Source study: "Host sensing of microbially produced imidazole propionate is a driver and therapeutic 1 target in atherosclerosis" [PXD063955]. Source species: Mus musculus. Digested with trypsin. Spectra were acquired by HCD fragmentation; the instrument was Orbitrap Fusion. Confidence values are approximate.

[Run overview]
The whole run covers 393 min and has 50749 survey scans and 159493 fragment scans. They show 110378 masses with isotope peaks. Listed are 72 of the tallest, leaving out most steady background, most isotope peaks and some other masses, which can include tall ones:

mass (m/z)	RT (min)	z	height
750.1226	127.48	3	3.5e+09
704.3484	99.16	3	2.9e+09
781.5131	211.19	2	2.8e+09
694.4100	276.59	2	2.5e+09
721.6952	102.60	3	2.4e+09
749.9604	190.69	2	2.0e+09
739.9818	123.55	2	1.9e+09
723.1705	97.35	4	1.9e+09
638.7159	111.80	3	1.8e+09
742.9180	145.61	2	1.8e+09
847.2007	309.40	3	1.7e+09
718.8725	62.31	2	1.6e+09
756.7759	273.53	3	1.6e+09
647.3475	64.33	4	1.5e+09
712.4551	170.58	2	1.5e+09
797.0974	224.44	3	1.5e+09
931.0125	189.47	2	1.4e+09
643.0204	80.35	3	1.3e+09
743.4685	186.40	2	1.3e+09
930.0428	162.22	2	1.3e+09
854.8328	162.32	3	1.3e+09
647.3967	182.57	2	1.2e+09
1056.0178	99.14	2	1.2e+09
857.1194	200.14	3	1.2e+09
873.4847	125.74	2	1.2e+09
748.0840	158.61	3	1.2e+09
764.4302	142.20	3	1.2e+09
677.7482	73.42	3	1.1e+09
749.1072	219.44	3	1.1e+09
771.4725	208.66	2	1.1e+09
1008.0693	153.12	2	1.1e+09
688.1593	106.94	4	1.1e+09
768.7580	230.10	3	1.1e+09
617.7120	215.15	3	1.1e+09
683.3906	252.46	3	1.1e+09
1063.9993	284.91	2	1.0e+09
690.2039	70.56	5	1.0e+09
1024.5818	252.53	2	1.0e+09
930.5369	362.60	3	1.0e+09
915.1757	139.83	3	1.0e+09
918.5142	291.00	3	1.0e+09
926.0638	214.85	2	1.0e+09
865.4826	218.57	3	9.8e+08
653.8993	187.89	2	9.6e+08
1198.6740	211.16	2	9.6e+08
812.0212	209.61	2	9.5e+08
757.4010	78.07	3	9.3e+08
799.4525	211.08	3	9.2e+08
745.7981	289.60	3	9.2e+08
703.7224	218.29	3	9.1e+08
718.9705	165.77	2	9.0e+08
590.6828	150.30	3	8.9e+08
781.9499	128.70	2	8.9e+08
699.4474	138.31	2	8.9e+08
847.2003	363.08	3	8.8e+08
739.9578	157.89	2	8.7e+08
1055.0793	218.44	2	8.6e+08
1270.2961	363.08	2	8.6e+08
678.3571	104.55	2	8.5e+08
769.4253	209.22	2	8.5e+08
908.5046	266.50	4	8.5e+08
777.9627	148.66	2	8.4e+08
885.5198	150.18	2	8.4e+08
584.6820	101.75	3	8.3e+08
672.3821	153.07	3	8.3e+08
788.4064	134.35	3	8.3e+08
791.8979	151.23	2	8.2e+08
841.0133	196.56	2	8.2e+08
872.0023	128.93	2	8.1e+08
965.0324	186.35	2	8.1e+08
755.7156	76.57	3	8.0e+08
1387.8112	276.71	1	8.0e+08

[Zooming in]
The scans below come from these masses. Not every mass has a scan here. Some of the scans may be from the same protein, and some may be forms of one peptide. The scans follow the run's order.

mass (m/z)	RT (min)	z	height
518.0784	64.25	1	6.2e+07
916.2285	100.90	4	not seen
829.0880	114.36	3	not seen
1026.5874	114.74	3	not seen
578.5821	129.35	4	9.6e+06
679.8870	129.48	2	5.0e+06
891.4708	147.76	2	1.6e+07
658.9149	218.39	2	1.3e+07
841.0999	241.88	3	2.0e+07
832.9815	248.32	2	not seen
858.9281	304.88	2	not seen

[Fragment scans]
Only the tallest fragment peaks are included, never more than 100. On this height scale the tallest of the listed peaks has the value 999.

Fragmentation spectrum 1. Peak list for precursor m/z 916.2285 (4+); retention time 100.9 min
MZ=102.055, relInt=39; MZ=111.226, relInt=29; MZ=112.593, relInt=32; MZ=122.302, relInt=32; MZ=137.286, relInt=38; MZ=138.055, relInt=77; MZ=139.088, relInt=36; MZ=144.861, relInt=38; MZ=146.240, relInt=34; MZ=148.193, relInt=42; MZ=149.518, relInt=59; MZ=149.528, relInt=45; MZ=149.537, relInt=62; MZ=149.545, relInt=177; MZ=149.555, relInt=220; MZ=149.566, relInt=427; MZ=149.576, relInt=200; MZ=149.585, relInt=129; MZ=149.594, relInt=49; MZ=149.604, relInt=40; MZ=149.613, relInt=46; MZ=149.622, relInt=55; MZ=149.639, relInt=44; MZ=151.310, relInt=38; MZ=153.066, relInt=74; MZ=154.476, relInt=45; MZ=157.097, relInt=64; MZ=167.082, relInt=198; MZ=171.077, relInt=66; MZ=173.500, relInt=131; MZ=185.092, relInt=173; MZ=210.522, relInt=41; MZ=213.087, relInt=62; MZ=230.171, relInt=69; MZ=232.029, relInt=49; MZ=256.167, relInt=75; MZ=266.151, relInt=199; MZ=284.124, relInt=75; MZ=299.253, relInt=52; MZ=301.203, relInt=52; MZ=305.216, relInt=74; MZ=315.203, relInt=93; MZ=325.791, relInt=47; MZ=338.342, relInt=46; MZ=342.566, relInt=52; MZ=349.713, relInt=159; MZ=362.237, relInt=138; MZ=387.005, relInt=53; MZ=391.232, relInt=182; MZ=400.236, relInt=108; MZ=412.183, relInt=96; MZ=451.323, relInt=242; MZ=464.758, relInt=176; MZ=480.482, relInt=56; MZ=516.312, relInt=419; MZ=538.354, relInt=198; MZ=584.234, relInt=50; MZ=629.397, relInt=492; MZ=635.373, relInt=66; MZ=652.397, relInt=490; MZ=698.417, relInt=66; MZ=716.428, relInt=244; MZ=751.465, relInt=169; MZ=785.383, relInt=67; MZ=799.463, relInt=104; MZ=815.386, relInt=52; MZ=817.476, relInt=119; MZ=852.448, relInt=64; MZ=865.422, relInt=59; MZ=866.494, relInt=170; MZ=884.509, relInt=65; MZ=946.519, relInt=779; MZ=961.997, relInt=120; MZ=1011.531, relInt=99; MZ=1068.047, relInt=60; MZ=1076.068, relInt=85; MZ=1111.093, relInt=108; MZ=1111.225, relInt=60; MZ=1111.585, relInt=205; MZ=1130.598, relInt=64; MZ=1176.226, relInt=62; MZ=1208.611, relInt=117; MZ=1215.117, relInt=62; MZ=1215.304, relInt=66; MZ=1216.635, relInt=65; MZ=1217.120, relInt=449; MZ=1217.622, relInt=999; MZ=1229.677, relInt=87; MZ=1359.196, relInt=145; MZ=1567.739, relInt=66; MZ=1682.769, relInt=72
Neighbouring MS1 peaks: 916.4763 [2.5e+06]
Proposed peptides:
  [+304.2071]-GPGLSTEPSVPDAQVSTRPSQSAGNADVNSK[+304.2071], 99%
Fragment annotation: 1217.622 [y21^2 M+1]; 946.519 [b7]; 629.397 [b4]; 652.397 [y3]; 1217.120 [y21^2]; 516.312 [b3]; 716.428 [b5]; 451.323 [y1]; 538.354 [y2]; 167.082 [internal-PS-H2O]; 185.092 [internal-PS]; 866.494 [y5]; 751.465 [y4]; 362.237 [b1]; 961.997 [y16^2]; 817.476 [b6]; 1208.611 [y21-NH3^2]; 799.463 [b6-H2O]; 1011.531 [y17^2]; 412.183 [internal-PDAQ]; 1229.677 [b10]; 284.124 [internal-PDA]; 305.216 [intact tag]; 698.417 [b5-H2O]; 635.373 [y3-NH3]; 157.097 [internal-PS-CO]; 1130.598 [b9]; 213.087 [internal-PD]; 102.055 [imm. E]

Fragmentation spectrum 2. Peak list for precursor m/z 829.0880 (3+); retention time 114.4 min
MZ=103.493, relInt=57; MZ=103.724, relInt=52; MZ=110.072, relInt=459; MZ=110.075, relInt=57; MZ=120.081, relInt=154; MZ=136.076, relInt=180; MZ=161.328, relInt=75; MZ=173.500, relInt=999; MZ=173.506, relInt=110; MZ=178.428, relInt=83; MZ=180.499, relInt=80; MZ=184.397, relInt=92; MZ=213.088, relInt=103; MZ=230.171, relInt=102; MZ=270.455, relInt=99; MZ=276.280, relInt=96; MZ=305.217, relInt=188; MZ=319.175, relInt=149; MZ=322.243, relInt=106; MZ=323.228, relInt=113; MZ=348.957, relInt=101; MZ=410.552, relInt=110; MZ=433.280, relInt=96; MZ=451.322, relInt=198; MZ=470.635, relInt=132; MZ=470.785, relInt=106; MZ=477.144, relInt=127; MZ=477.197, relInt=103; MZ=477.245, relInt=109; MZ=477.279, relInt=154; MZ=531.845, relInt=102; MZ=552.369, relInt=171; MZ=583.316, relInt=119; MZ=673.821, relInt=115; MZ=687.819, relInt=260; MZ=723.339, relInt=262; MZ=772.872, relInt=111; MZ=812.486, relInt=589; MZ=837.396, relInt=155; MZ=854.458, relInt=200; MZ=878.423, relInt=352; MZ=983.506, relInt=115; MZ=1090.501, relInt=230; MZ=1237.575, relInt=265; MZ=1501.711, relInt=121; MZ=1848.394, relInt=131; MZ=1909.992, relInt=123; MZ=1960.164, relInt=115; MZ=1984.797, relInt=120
Proposed peptides:
  [+304.2071]-SQN[+0.9840]GGEPDFHAVEPYTK[+304.2071], 90%
  [+304.2071]-SQ[+0.9840]NGGEPDFHAVEPYTK[+304.2071], 10%
Too few site-determining ions to place the modification firmly.
Fragment annotation, taking the likeliest candidate: 812.486 [y4]; 110.072 [imm. H]; 878.423 [b6]; 1237.575 [b9]; 723.339 [b11^2]; 687.819 [b10^2]; 1090.501 [b8]; 451.322 [y1]; 305.217 [intact tag]; 136.076 [imm. Y]; 552.369 [y2]; 837.396 [b13^2]; 120.081 [imm. F]; 772.872 [b12^2]; 213.088 [internal-PD]

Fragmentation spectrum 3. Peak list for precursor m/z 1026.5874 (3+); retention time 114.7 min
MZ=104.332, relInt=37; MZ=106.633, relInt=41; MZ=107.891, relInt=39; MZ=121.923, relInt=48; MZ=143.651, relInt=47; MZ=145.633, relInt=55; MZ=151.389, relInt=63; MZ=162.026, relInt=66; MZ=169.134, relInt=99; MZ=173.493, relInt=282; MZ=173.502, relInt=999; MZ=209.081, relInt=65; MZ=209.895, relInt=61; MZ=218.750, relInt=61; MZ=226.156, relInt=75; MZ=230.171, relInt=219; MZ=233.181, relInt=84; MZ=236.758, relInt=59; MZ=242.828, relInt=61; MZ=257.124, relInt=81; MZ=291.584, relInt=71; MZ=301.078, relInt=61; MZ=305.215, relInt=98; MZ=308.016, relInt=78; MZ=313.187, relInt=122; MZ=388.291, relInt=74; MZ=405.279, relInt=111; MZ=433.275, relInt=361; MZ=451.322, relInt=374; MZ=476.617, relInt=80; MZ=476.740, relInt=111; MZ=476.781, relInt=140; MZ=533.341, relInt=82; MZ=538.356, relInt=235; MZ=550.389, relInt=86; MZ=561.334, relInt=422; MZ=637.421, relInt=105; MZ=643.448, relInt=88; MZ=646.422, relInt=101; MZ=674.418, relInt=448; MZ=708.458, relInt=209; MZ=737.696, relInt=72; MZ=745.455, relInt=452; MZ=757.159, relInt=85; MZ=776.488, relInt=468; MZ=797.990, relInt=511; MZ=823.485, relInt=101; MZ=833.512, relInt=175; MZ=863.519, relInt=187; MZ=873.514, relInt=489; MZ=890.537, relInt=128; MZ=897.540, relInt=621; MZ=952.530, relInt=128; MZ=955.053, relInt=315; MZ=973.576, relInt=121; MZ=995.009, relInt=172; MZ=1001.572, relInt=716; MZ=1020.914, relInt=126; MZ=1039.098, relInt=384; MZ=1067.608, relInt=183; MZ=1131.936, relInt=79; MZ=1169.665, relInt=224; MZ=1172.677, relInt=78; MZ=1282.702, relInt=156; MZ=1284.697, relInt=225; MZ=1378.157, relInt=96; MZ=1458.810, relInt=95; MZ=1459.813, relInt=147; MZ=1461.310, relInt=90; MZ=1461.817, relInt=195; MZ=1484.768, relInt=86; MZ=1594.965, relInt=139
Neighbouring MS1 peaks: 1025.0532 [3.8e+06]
Proposed peptides:
  [+304.2071]-QQLAQQPAN[+0.9840]GAAPLK[+304.2071]EDAVSK[+304.2071], 99%
Fragment annotation: 1001.572 [b6]; 897.540 [y12^2]; 797.990 [y9^2]; 873.514 [b5]; 745.455 [b4]; 674.418 [b3]; 561.334 [b2]; 1039.098 [y15^2]; 451.322 [y1]; 433.275 [b1]; 955.053 [y13^2]; 538.356 [y2]; 1284.697 [b9]; 1169.665 [b8]; 708.458 [y4]; 833.512 [y10^2]; 1594.965 [y9]; 952.530 [y6]; 1020.914 [parent-NH3^3]; 313.187 [internal-QLA]; 973.576 [a6]; 405.279 [a1]; 637.421 [y3]; 646.422 [a3]; 823.485 [y5]; 305.215 [intact tag]; 643.448 [internal-PLK[+304.2071]]; 533.341 [a2]; 257.124 [internal-QQ]

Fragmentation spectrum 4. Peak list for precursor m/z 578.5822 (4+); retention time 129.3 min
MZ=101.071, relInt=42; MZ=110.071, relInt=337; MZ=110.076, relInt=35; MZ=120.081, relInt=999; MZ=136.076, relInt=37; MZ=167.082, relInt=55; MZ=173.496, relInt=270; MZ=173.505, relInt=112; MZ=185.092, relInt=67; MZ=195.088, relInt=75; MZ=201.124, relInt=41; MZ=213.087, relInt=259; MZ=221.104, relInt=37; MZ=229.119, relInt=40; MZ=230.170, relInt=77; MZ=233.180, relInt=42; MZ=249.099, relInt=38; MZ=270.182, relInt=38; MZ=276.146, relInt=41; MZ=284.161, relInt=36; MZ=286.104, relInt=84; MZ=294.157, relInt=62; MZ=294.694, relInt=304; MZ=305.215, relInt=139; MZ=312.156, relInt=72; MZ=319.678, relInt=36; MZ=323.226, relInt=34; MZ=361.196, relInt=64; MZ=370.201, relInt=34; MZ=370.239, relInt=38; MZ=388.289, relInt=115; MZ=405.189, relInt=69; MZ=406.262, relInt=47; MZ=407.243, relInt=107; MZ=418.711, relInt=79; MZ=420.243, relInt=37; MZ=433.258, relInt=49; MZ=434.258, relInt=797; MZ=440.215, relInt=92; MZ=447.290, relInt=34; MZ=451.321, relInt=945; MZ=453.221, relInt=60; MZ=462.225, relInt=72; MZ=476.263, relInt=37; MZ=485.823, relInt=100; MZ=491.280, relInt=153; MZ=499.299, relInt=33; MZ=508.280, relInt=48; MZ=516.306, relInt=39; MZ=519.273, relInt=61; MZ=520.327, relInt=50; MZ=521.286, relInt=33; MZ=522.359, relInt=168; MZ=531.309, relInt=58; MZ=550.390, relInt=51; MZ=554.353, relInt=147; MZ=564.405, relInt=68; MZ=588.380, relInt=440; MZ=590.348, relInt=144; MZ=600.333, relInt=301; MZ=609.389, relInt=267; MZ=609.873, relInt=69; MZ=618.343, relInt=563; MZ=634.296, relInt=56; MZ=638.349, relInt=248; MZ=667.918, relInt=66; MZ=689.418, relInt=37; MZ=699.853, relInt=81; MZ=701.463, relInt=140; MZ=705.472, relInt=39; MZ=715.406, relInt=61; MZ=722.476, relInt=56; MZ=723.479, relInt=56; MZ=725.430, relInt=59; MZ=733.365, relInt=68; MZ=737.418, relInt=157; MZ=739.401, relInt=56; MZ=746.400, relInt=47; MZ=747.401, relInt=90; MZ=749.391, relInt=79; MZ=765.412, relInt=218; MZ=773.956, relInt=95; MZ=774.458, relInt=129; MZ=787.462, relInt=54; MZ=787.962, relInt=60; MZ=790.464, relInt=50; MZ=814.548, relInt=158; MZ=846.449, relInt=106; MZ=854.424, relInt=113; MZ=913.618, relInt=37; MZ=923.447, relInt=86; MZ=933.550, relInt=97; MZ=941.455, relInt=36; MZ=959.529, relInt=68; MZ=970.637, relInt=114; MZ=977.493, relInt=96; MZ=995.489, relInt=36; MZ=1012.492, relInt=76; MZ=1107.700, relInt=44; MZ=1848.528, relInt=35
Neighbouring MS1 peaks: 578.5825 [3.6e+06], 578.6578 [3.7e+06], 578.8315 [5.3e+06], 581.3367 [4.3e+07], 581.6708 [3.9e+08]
Proposed peptides:
  [+304.2071]-EPSFPDVQHGVLIHK[+304.2071], 99%
Fragment annotation: 120.081 [imm. F]; 451.321 [y1]; 434.258 [b1]; 618.343 [b3]; 588.380 [y2]; 110.071 [imm. H]; 294.694 [y2^2]; 600.333 [b3-H2O]; 213.087 [internal-PD]; 765.412 [b4]; 814.548 [y4]; 737.418 [a4]; 554.353 [y7^2]; 590.348 [a3]; 701.463 [y3]; 305.215 [intact tag]; 774.458 [y11^2 M+1]; 970.637 [y6]; 407.243 [internal-HGVL]; 485.823 [y6^2]; 977.493 [b6]; 773.956 [y11^2]; 440.215 [internal-PDVQ]; 747.401 [b4-H2O]; 699.853 [b10^2]; 749.391 [b11^2]; 195.088 [internal-HG]; 312.156 [internal-PDV]; 609.873 [y8-NH3^2]; 185.092 [internal-PS]; 667.918 [y9^2]; 294.157 [internal-HGV]; 725.430 [y10^2]; 531.309 [b2]; 634.296 [internal-PDVQHG]; 167.082 [internal-PS-H2O]; 406.262 [a1]; 1107.700 [y7]; 101.071 [imm. Q]; 516.306 [y11^3]; 270.182 [internal-GVL]; 913.618 [y5]

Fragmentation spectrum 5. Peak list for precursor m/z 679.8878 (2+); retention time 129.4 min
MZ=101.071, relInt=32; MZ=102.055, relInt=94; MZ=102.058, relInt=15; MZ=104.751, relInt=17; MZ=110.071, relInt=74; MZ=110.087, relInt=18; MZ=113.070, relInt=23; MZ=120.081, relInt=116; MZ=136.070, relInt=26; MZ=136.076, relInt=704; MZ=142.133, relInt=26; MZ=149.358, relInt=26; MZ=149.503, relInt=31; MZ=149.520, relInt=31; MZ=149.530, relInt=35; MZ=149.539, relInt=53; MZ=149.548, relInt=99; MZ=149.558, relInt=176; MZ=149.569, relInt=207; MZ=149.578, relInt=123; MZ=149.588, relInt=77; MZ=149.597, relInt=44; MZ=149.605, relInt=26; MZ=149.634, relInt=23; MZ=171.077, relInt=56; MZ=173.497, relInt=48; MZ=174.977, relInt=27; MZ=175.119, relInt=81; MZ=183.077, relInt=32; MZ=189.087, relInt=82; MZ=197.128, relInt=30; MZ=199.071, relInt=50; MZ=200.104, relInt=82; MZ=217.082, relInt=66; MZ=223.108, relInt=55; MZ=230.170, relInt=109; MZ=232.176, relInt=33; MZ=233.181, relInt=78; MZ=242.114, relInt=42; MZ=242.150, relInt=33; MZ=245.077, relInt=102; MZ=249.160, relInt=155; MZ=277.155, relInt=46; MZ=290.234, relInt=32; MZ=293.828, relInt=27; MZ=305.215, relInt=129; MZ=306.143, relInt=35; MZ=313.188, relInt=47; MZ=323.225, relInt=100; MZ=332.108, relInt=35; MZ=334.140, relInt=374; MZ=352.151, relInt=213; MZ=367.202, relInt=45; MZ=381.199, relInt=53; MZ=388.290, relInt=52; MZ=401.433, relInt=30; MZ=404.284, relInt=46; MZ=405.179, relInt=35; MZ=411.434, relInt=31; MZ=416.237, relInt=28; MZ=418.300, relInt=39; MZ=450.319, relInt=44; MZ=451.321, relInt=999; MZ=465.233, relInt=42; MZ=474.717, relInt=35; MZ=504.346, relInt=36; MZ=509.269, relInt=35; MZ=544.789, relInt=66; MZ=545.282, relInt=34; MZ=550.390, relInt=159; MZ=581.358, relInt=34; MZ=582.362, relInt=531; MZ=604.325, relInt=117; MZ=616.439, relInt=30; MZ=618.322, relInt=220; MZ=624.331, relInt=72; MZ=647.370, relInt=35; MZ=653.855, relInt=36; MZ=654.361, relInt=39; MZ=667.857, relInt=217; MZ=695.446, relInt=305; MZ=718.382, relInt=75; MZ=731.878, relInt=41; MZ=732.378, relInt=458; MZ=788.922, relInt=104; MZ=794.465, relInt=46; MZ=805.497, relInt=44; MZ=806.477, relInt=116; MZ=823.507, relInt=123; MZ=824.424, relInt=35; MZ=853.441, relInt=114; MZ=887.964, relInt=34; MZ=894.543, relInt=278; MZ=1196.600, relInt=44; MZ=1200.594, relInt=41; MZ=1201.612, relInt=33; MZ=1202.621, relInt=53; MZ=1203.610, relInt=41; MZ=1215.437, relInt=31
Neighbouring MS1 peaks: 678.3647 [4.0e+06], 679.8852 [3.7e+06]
Proposed peptides:
  TSYIAQLMK[+304.2071], 99%
Fragment annotation: 451.321 [y1]; 136.076 [imm. Y]; 582.362 [y2]; 334.140 [b3-H2O]; 695.446 [y3]; 894.543 [y5]; 352.151 [b3]; 249.160 [internal-YI-CO]; 305.215 [intact tag]; 823.507 [y4]; 806.477 [y4-NH3]; 200.104 [internal-AQ]; 189.087 [b2]; 171.077 [b2-H2O]; 313.188 [internal-IAQ]; 277.155 [internal-YI]; 805.497 [y4-H2O]; 465.233 [b4]; 242.150 [internal-QL]; 101.071 [imm. Q]

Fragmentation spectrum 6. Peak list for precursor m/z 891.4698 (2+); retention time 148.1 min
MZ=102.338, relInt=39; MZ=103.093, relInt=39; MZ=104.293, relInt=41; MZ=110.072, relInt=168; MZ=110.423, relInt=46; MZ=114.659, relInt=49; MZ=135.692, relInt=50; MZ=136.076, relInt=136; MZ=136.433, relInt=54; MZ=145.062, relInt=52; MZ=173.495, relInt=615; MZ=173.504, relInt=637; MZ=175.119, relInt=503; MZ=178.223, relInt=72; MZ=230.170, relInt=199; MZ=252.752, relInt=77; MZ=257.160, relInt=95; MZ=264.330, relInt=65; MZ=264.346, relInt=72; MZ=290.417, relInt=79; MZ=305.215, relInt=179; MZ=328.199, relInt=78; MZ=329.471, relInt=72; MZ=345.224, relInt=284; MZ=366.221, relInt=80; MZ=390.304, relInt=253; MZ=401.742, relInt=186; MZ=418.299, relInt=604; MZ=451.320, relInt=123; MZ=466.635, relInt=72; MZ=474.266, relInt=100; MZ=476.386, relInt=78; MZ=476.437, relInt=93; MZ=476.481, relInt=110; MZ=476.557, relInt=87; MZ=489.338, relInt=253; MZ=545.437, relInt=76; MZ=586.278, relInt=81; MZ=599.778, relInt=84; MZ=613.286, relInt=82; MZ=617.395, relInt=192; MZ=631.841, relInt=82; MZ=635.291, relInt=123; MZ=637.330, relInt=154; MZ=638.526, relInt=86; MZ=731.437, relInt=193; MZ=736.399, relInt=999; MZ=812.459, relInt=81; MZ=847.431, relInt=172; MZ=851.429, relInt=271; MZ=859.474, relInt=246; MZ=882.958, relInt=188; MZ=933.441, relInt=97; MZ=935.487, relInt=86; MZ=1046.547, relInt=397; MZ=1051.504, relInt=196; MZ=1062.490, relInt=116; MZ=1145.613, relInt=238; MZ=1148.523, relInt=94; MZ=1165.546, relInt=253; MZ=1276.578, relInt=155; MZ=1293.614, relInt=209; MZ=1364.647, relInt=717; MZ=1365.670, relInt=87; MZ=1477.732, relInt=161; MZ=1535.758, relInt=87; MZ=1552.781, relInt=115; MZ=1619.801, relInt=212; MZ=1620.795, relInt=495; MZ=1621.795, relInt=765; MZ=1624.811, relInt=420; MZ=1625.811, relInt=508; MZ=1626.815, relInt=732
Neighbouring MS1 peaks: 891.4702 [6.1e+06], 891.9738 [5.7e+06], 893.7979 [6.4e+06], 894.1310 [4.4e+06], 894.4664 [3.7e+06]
Proposed peptides:
  [+304.2071]-LAQNAEDVYEAVR, 99%
Fragment annotation: 736.399 [y6]; 1364.647 [y12]; 418.299 [b1]; 175.119 [y1]; 1046.547 [b7]; 345.224 [y3]; 851.429 [y7]; 489.338 [b2]; 1165.546 [y10]; 390.304 [a1]; 1145.613 [b8]; 1293.614 [y11]; 1051.504 [y9]; 731.437 [b4]; 617.395 [b3]; 882.958 [parent-NH3^2]; 305.215 [intact tag]; 1276.578 [y11-NH3]; 637.330 [y5]; 136.076 [imm. Y]; 474.266 [y4]; 257.160 [y2-NH3]; 1148.523 [y10-NH3]; 328.199 [y3-NH3]

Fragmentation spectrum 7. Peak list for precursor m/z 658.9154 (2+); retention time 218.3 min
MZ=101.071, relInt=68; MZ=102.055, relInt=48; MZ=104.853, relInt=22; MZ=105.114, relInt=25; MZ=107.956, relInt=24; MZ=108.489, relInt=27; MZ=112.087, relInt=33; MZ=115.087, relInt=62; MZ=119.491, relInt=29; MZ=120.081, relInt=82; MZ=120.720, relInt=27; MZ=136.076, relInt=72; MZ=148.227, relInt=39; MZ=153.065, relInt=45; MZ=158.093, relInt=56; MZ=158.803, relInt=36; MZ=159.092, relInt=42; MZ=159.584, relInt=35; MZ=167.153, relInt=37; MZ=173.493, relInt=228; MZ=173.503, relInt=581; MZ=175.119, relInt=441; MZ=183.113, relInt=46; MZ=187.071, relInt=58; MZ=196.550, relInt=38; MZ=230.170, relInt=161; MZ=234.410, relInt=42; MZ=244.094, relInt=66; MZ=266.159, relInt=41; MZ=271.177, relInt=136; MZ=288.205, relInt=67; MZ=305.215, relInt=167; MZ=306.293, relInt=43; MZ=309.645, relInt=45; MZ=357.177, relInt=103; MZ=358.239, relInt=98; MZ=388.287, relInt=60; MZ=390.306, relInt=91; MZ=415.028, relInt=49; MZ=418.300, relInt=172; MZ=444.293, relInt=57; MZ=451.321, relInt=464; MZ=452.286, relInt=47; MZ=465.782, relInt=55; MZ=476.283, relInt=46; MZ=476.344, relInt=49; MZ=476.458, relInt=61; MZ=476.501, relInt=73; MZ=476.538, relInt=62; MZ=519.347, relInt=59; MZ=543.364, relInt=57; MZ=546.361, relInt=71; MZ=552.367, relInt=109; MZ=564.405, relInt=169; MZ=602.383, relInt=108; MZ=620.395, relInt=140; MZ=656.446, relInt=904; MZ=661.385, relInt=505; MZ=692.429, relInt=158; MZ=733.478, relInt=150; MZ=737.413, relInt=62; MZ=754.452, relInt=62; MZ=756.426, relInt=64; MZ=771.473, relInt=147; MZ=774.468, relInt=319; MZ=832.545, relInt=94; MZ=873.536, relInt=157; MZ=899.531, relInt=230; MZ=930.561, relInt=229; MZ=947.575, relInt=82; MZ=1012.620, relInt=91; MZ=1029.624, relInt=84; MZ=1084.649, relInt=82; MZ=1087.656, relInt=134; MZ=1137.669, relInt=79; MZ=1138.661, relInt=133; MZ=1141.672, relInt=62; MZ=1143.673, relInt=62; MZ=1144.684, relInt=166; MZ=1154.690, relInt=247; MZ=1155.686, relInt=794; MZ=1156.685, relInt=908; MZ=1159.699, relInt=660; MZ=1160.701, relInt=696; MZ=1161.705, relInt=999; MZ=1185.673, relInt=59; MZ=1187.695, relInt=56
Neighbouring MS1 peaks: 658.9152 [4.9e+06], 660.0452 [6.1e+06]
Proposed peptides:
  [+304.2071]-IQDIVGVLR, 99%
Fragment annotation: 656.446 [y6]; 661.385 [b3]; 175.119 [y1]; 774.468 [b4]; 899.531 [y8]; 930.561 [b6]; 418.300 [b1]; 305.215 [intact tag]; 873.536 [b5]; 771.473 [y7]; 271.177 [y2-NH3]; 357.177 [internal-QDI]; 390.306 [a1]; 1029.624 [b7]; 546.361 [b2]; 101.071 [imm. Q]; 288.205 [y2]; 754.452 [y7-NH3]; 543.364 [y5]; 444.293 [y4]; 158.093 [y1-NH3]; 112.087 [imm. R-NH3]

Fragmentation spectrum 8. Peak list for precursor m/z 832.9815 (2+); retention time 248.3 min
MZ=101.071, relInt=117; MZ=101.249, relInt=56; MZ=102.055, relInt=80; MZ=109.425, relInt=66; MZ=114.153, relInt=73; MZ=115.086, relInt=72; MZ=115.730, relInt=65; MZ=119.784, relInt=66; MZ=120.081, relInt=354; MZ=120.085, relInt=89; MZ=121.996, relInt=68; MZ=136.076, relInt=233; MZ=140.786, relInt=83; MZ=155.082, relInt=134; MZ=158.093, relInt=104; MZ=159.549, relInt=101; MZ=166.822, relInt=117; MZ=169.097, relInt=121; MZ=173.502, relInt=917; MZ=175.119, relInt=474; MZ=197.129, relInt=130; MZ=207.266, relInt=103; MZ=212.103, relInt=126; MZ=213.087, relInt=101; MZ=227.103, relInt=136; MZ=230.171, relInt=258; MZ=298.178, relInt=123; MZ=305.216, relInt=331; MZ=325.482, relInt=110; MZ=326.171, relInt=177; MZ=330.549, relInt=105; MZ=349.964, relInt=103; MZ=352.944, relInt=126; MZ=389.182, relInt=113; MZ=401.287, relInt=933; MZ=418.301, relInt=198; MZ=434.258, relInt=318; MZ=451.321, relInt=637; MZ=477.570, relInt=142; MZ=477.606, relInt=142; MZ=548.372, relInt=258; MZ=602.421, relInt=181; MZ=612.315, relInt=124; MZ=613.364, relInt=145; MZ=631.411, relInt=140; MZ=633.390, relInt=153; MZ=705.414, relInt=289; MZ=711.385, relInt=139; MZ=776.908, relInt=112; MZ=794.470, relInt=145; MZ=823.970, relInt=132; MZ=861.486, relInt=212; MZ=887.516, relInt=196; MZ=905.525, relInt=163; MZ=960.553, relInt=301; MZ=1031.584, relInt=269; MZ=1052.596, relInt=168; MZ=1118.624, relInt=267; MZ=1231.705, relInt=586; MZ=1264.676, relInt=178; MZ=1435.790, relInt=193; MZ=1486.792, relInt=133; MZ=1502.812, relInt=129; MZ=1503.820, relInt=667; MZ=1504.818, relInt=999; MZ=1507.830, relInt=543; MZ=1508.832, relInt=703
Proposed peptides:
  [+304.2071]-ELSAVTFPDIIR, 99%
Fragment annotation: 401.287 [y3]; 1231.705 [y11]; 175.119 [y1]; 120.081 [imm. F]; 305.216 [intact tag]; 434.258 [b1]; 960.553 [y8]; 705.414 [b4]; 1031.584 [y9]; 1118.624 [y10]; 861.486 [y7]; 887.516 [b6-H2O]; 1264.676 [b9]; 326.171 [internal-PDI]; 1052.596 [b7]; 905.525 [b6]; 613.364 [y5]; 823.970 [parent-H2O^2]; 158.093 [y1-NH3]; 102.055 [imm. E]

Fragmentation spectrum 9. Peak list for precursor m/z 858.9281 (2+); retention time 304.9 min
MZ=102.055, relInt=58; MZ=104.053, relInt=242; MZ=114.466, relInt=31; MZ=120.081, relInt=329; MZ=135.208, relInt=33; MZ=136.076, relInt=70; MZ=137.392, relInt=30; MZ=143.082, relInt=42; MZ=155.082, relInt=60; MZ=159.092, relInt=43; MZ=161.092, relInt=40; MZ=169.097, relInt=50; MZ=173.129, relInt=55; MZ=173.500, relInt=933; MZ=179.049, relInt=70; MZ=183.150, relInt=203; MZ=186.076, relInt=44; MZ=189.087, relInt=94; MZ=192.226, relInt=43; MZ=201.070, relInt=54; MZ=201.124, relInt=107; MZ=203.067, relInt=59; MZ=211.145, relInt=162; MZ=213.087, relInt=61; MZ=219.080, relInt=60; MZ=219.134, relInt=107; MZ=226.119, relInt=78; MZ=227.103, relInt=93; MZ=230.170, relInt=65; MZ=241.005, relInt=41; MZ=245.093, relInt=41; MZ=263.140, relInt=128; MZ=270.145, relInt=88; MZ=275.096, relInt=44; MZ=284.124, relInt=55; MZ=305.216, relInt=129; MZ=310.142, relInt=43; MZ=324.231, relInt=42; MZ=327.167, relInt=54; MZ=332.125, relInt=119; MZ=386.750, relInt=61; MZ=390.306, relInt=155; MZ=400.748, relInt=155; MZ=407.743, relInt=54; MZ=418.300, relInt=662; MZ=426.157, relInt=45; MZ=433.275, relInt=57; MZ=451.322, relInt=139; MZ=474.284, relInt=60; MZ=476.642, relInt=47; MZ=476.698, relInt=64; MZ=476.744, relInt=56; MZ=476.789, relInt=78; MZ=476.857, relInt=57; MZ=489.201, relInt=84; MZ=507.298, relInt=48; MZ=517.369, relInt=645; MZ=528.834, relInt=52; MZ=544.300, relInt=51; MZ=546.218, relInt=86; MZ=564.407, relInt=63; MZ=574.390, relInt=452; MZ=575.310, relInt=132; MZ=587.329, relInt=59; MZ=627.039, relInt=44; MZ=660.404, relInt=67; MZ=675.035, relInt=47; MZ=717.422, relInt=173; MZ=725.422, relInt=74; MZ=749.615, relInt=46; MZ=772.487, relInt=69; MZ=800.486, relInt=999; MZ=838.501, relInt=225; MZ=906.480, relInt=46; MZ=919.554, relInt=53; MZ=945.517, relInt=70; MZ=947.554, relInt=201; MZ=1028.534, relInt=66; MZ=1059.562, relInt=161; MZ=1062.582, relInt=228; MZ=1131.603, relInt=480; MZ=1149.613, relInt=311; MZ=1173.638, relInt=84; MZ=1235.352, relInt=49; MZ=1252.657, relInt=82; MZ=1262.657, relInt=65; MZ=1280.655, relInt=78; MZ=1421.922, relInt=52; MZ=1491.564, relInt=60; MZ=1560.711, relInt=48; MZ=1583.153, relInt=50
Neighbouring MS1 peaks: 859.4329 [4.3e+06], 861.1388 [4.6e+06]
Proposed peptides:
  [+304.2071]-IVGPEFDSMMSTV, 99%
Fragment annotation: 800.486 [b5]; 418.300 [b1]; 517.369 [b2]; 1131.603 [b8-H2O]; 574.390 [b3]; 120.081 [imm. F]; 1149.613 [b8]; 104.053 [imm. M]; 1062.582 [b7]; 947.554 [b6]; 390.306 [a1]; 305.216 [intact tag]; 219.134 [y2]; 201.124 [y2-H2O]; 189.087 [internal-ST]; 227.103 [internal-PE]; 489.201 [internal-PEFD]; 1252.657 [a9]; 1280.655 [b9]; 772.487 [a5]; 219.080 [internal-SM]; 155.082 [internal-GP]; 203.067 [internal-DS]; 102.055 [imm. E]; 284.124 [internal-GPE]; 201.070 [internal-SM-H2O]; 919.554 [a6]; 161.092 [internal-ST-CO]

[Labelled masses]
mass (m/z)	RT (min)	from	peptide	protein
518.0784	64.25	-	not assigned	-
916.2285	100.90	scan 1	[+304.2071]-GPGLSTEPSVPDAQVSTRPSQSAGNADVNSK[+304.2071]	Nop2
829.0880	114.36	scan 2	[+304.2071]-SQN[+0.9840]GGEPDFHAVEPYTK[+304.2071] (site uncertain)	Stat1
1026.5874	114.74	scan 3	[+304.2071]-QQLAQQPAN[+0.9840]GAAPLK[+304.2071]EDAVSK[+304.2071]	Nop2
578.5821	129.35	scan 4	[+304.2071]-EPSFPDVQHGVLIHK[+304.2071]	Htra2
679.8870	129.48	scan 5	TSYIAQLMK[+304.2071]	Nop2
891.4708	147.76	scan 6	[+304.2071]-LAQNAEDVYEAVR	Htra2
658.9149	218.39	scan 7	[+304.2071]-IQDIVGVLR	Nop2
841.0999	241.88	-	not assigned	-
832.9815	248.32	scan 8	[+304.2071]-ELSAVTFPDIIR	Stat1
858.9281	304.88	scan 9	[+304.2071]-IVGPEFDSMMSTV	Stat1

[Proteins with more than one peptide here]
- Scans 1, 3, 5 and 7: 4 peptides of 28S rRNA (cytosine-C(5))-methyltransferase (Nop2, Q922K7). These scans cover residues 228-236, 384-392, 641-671 and 739-759 of its 793 residues.
- Scans 2, 8 and 9: 3 peptides of Signal transducer and activator of transcription 1 (Stat1, P42225). These scans cover residues 620-636, 638-649 and 737-749 of its 749 residues.
- Scans 4 and 6: 2 peptides of Serine protease HTRA2, mitochondrial (Htra2, Q9JIY5). These scans cover residues 381-395 and 420-432 of its 458 residues.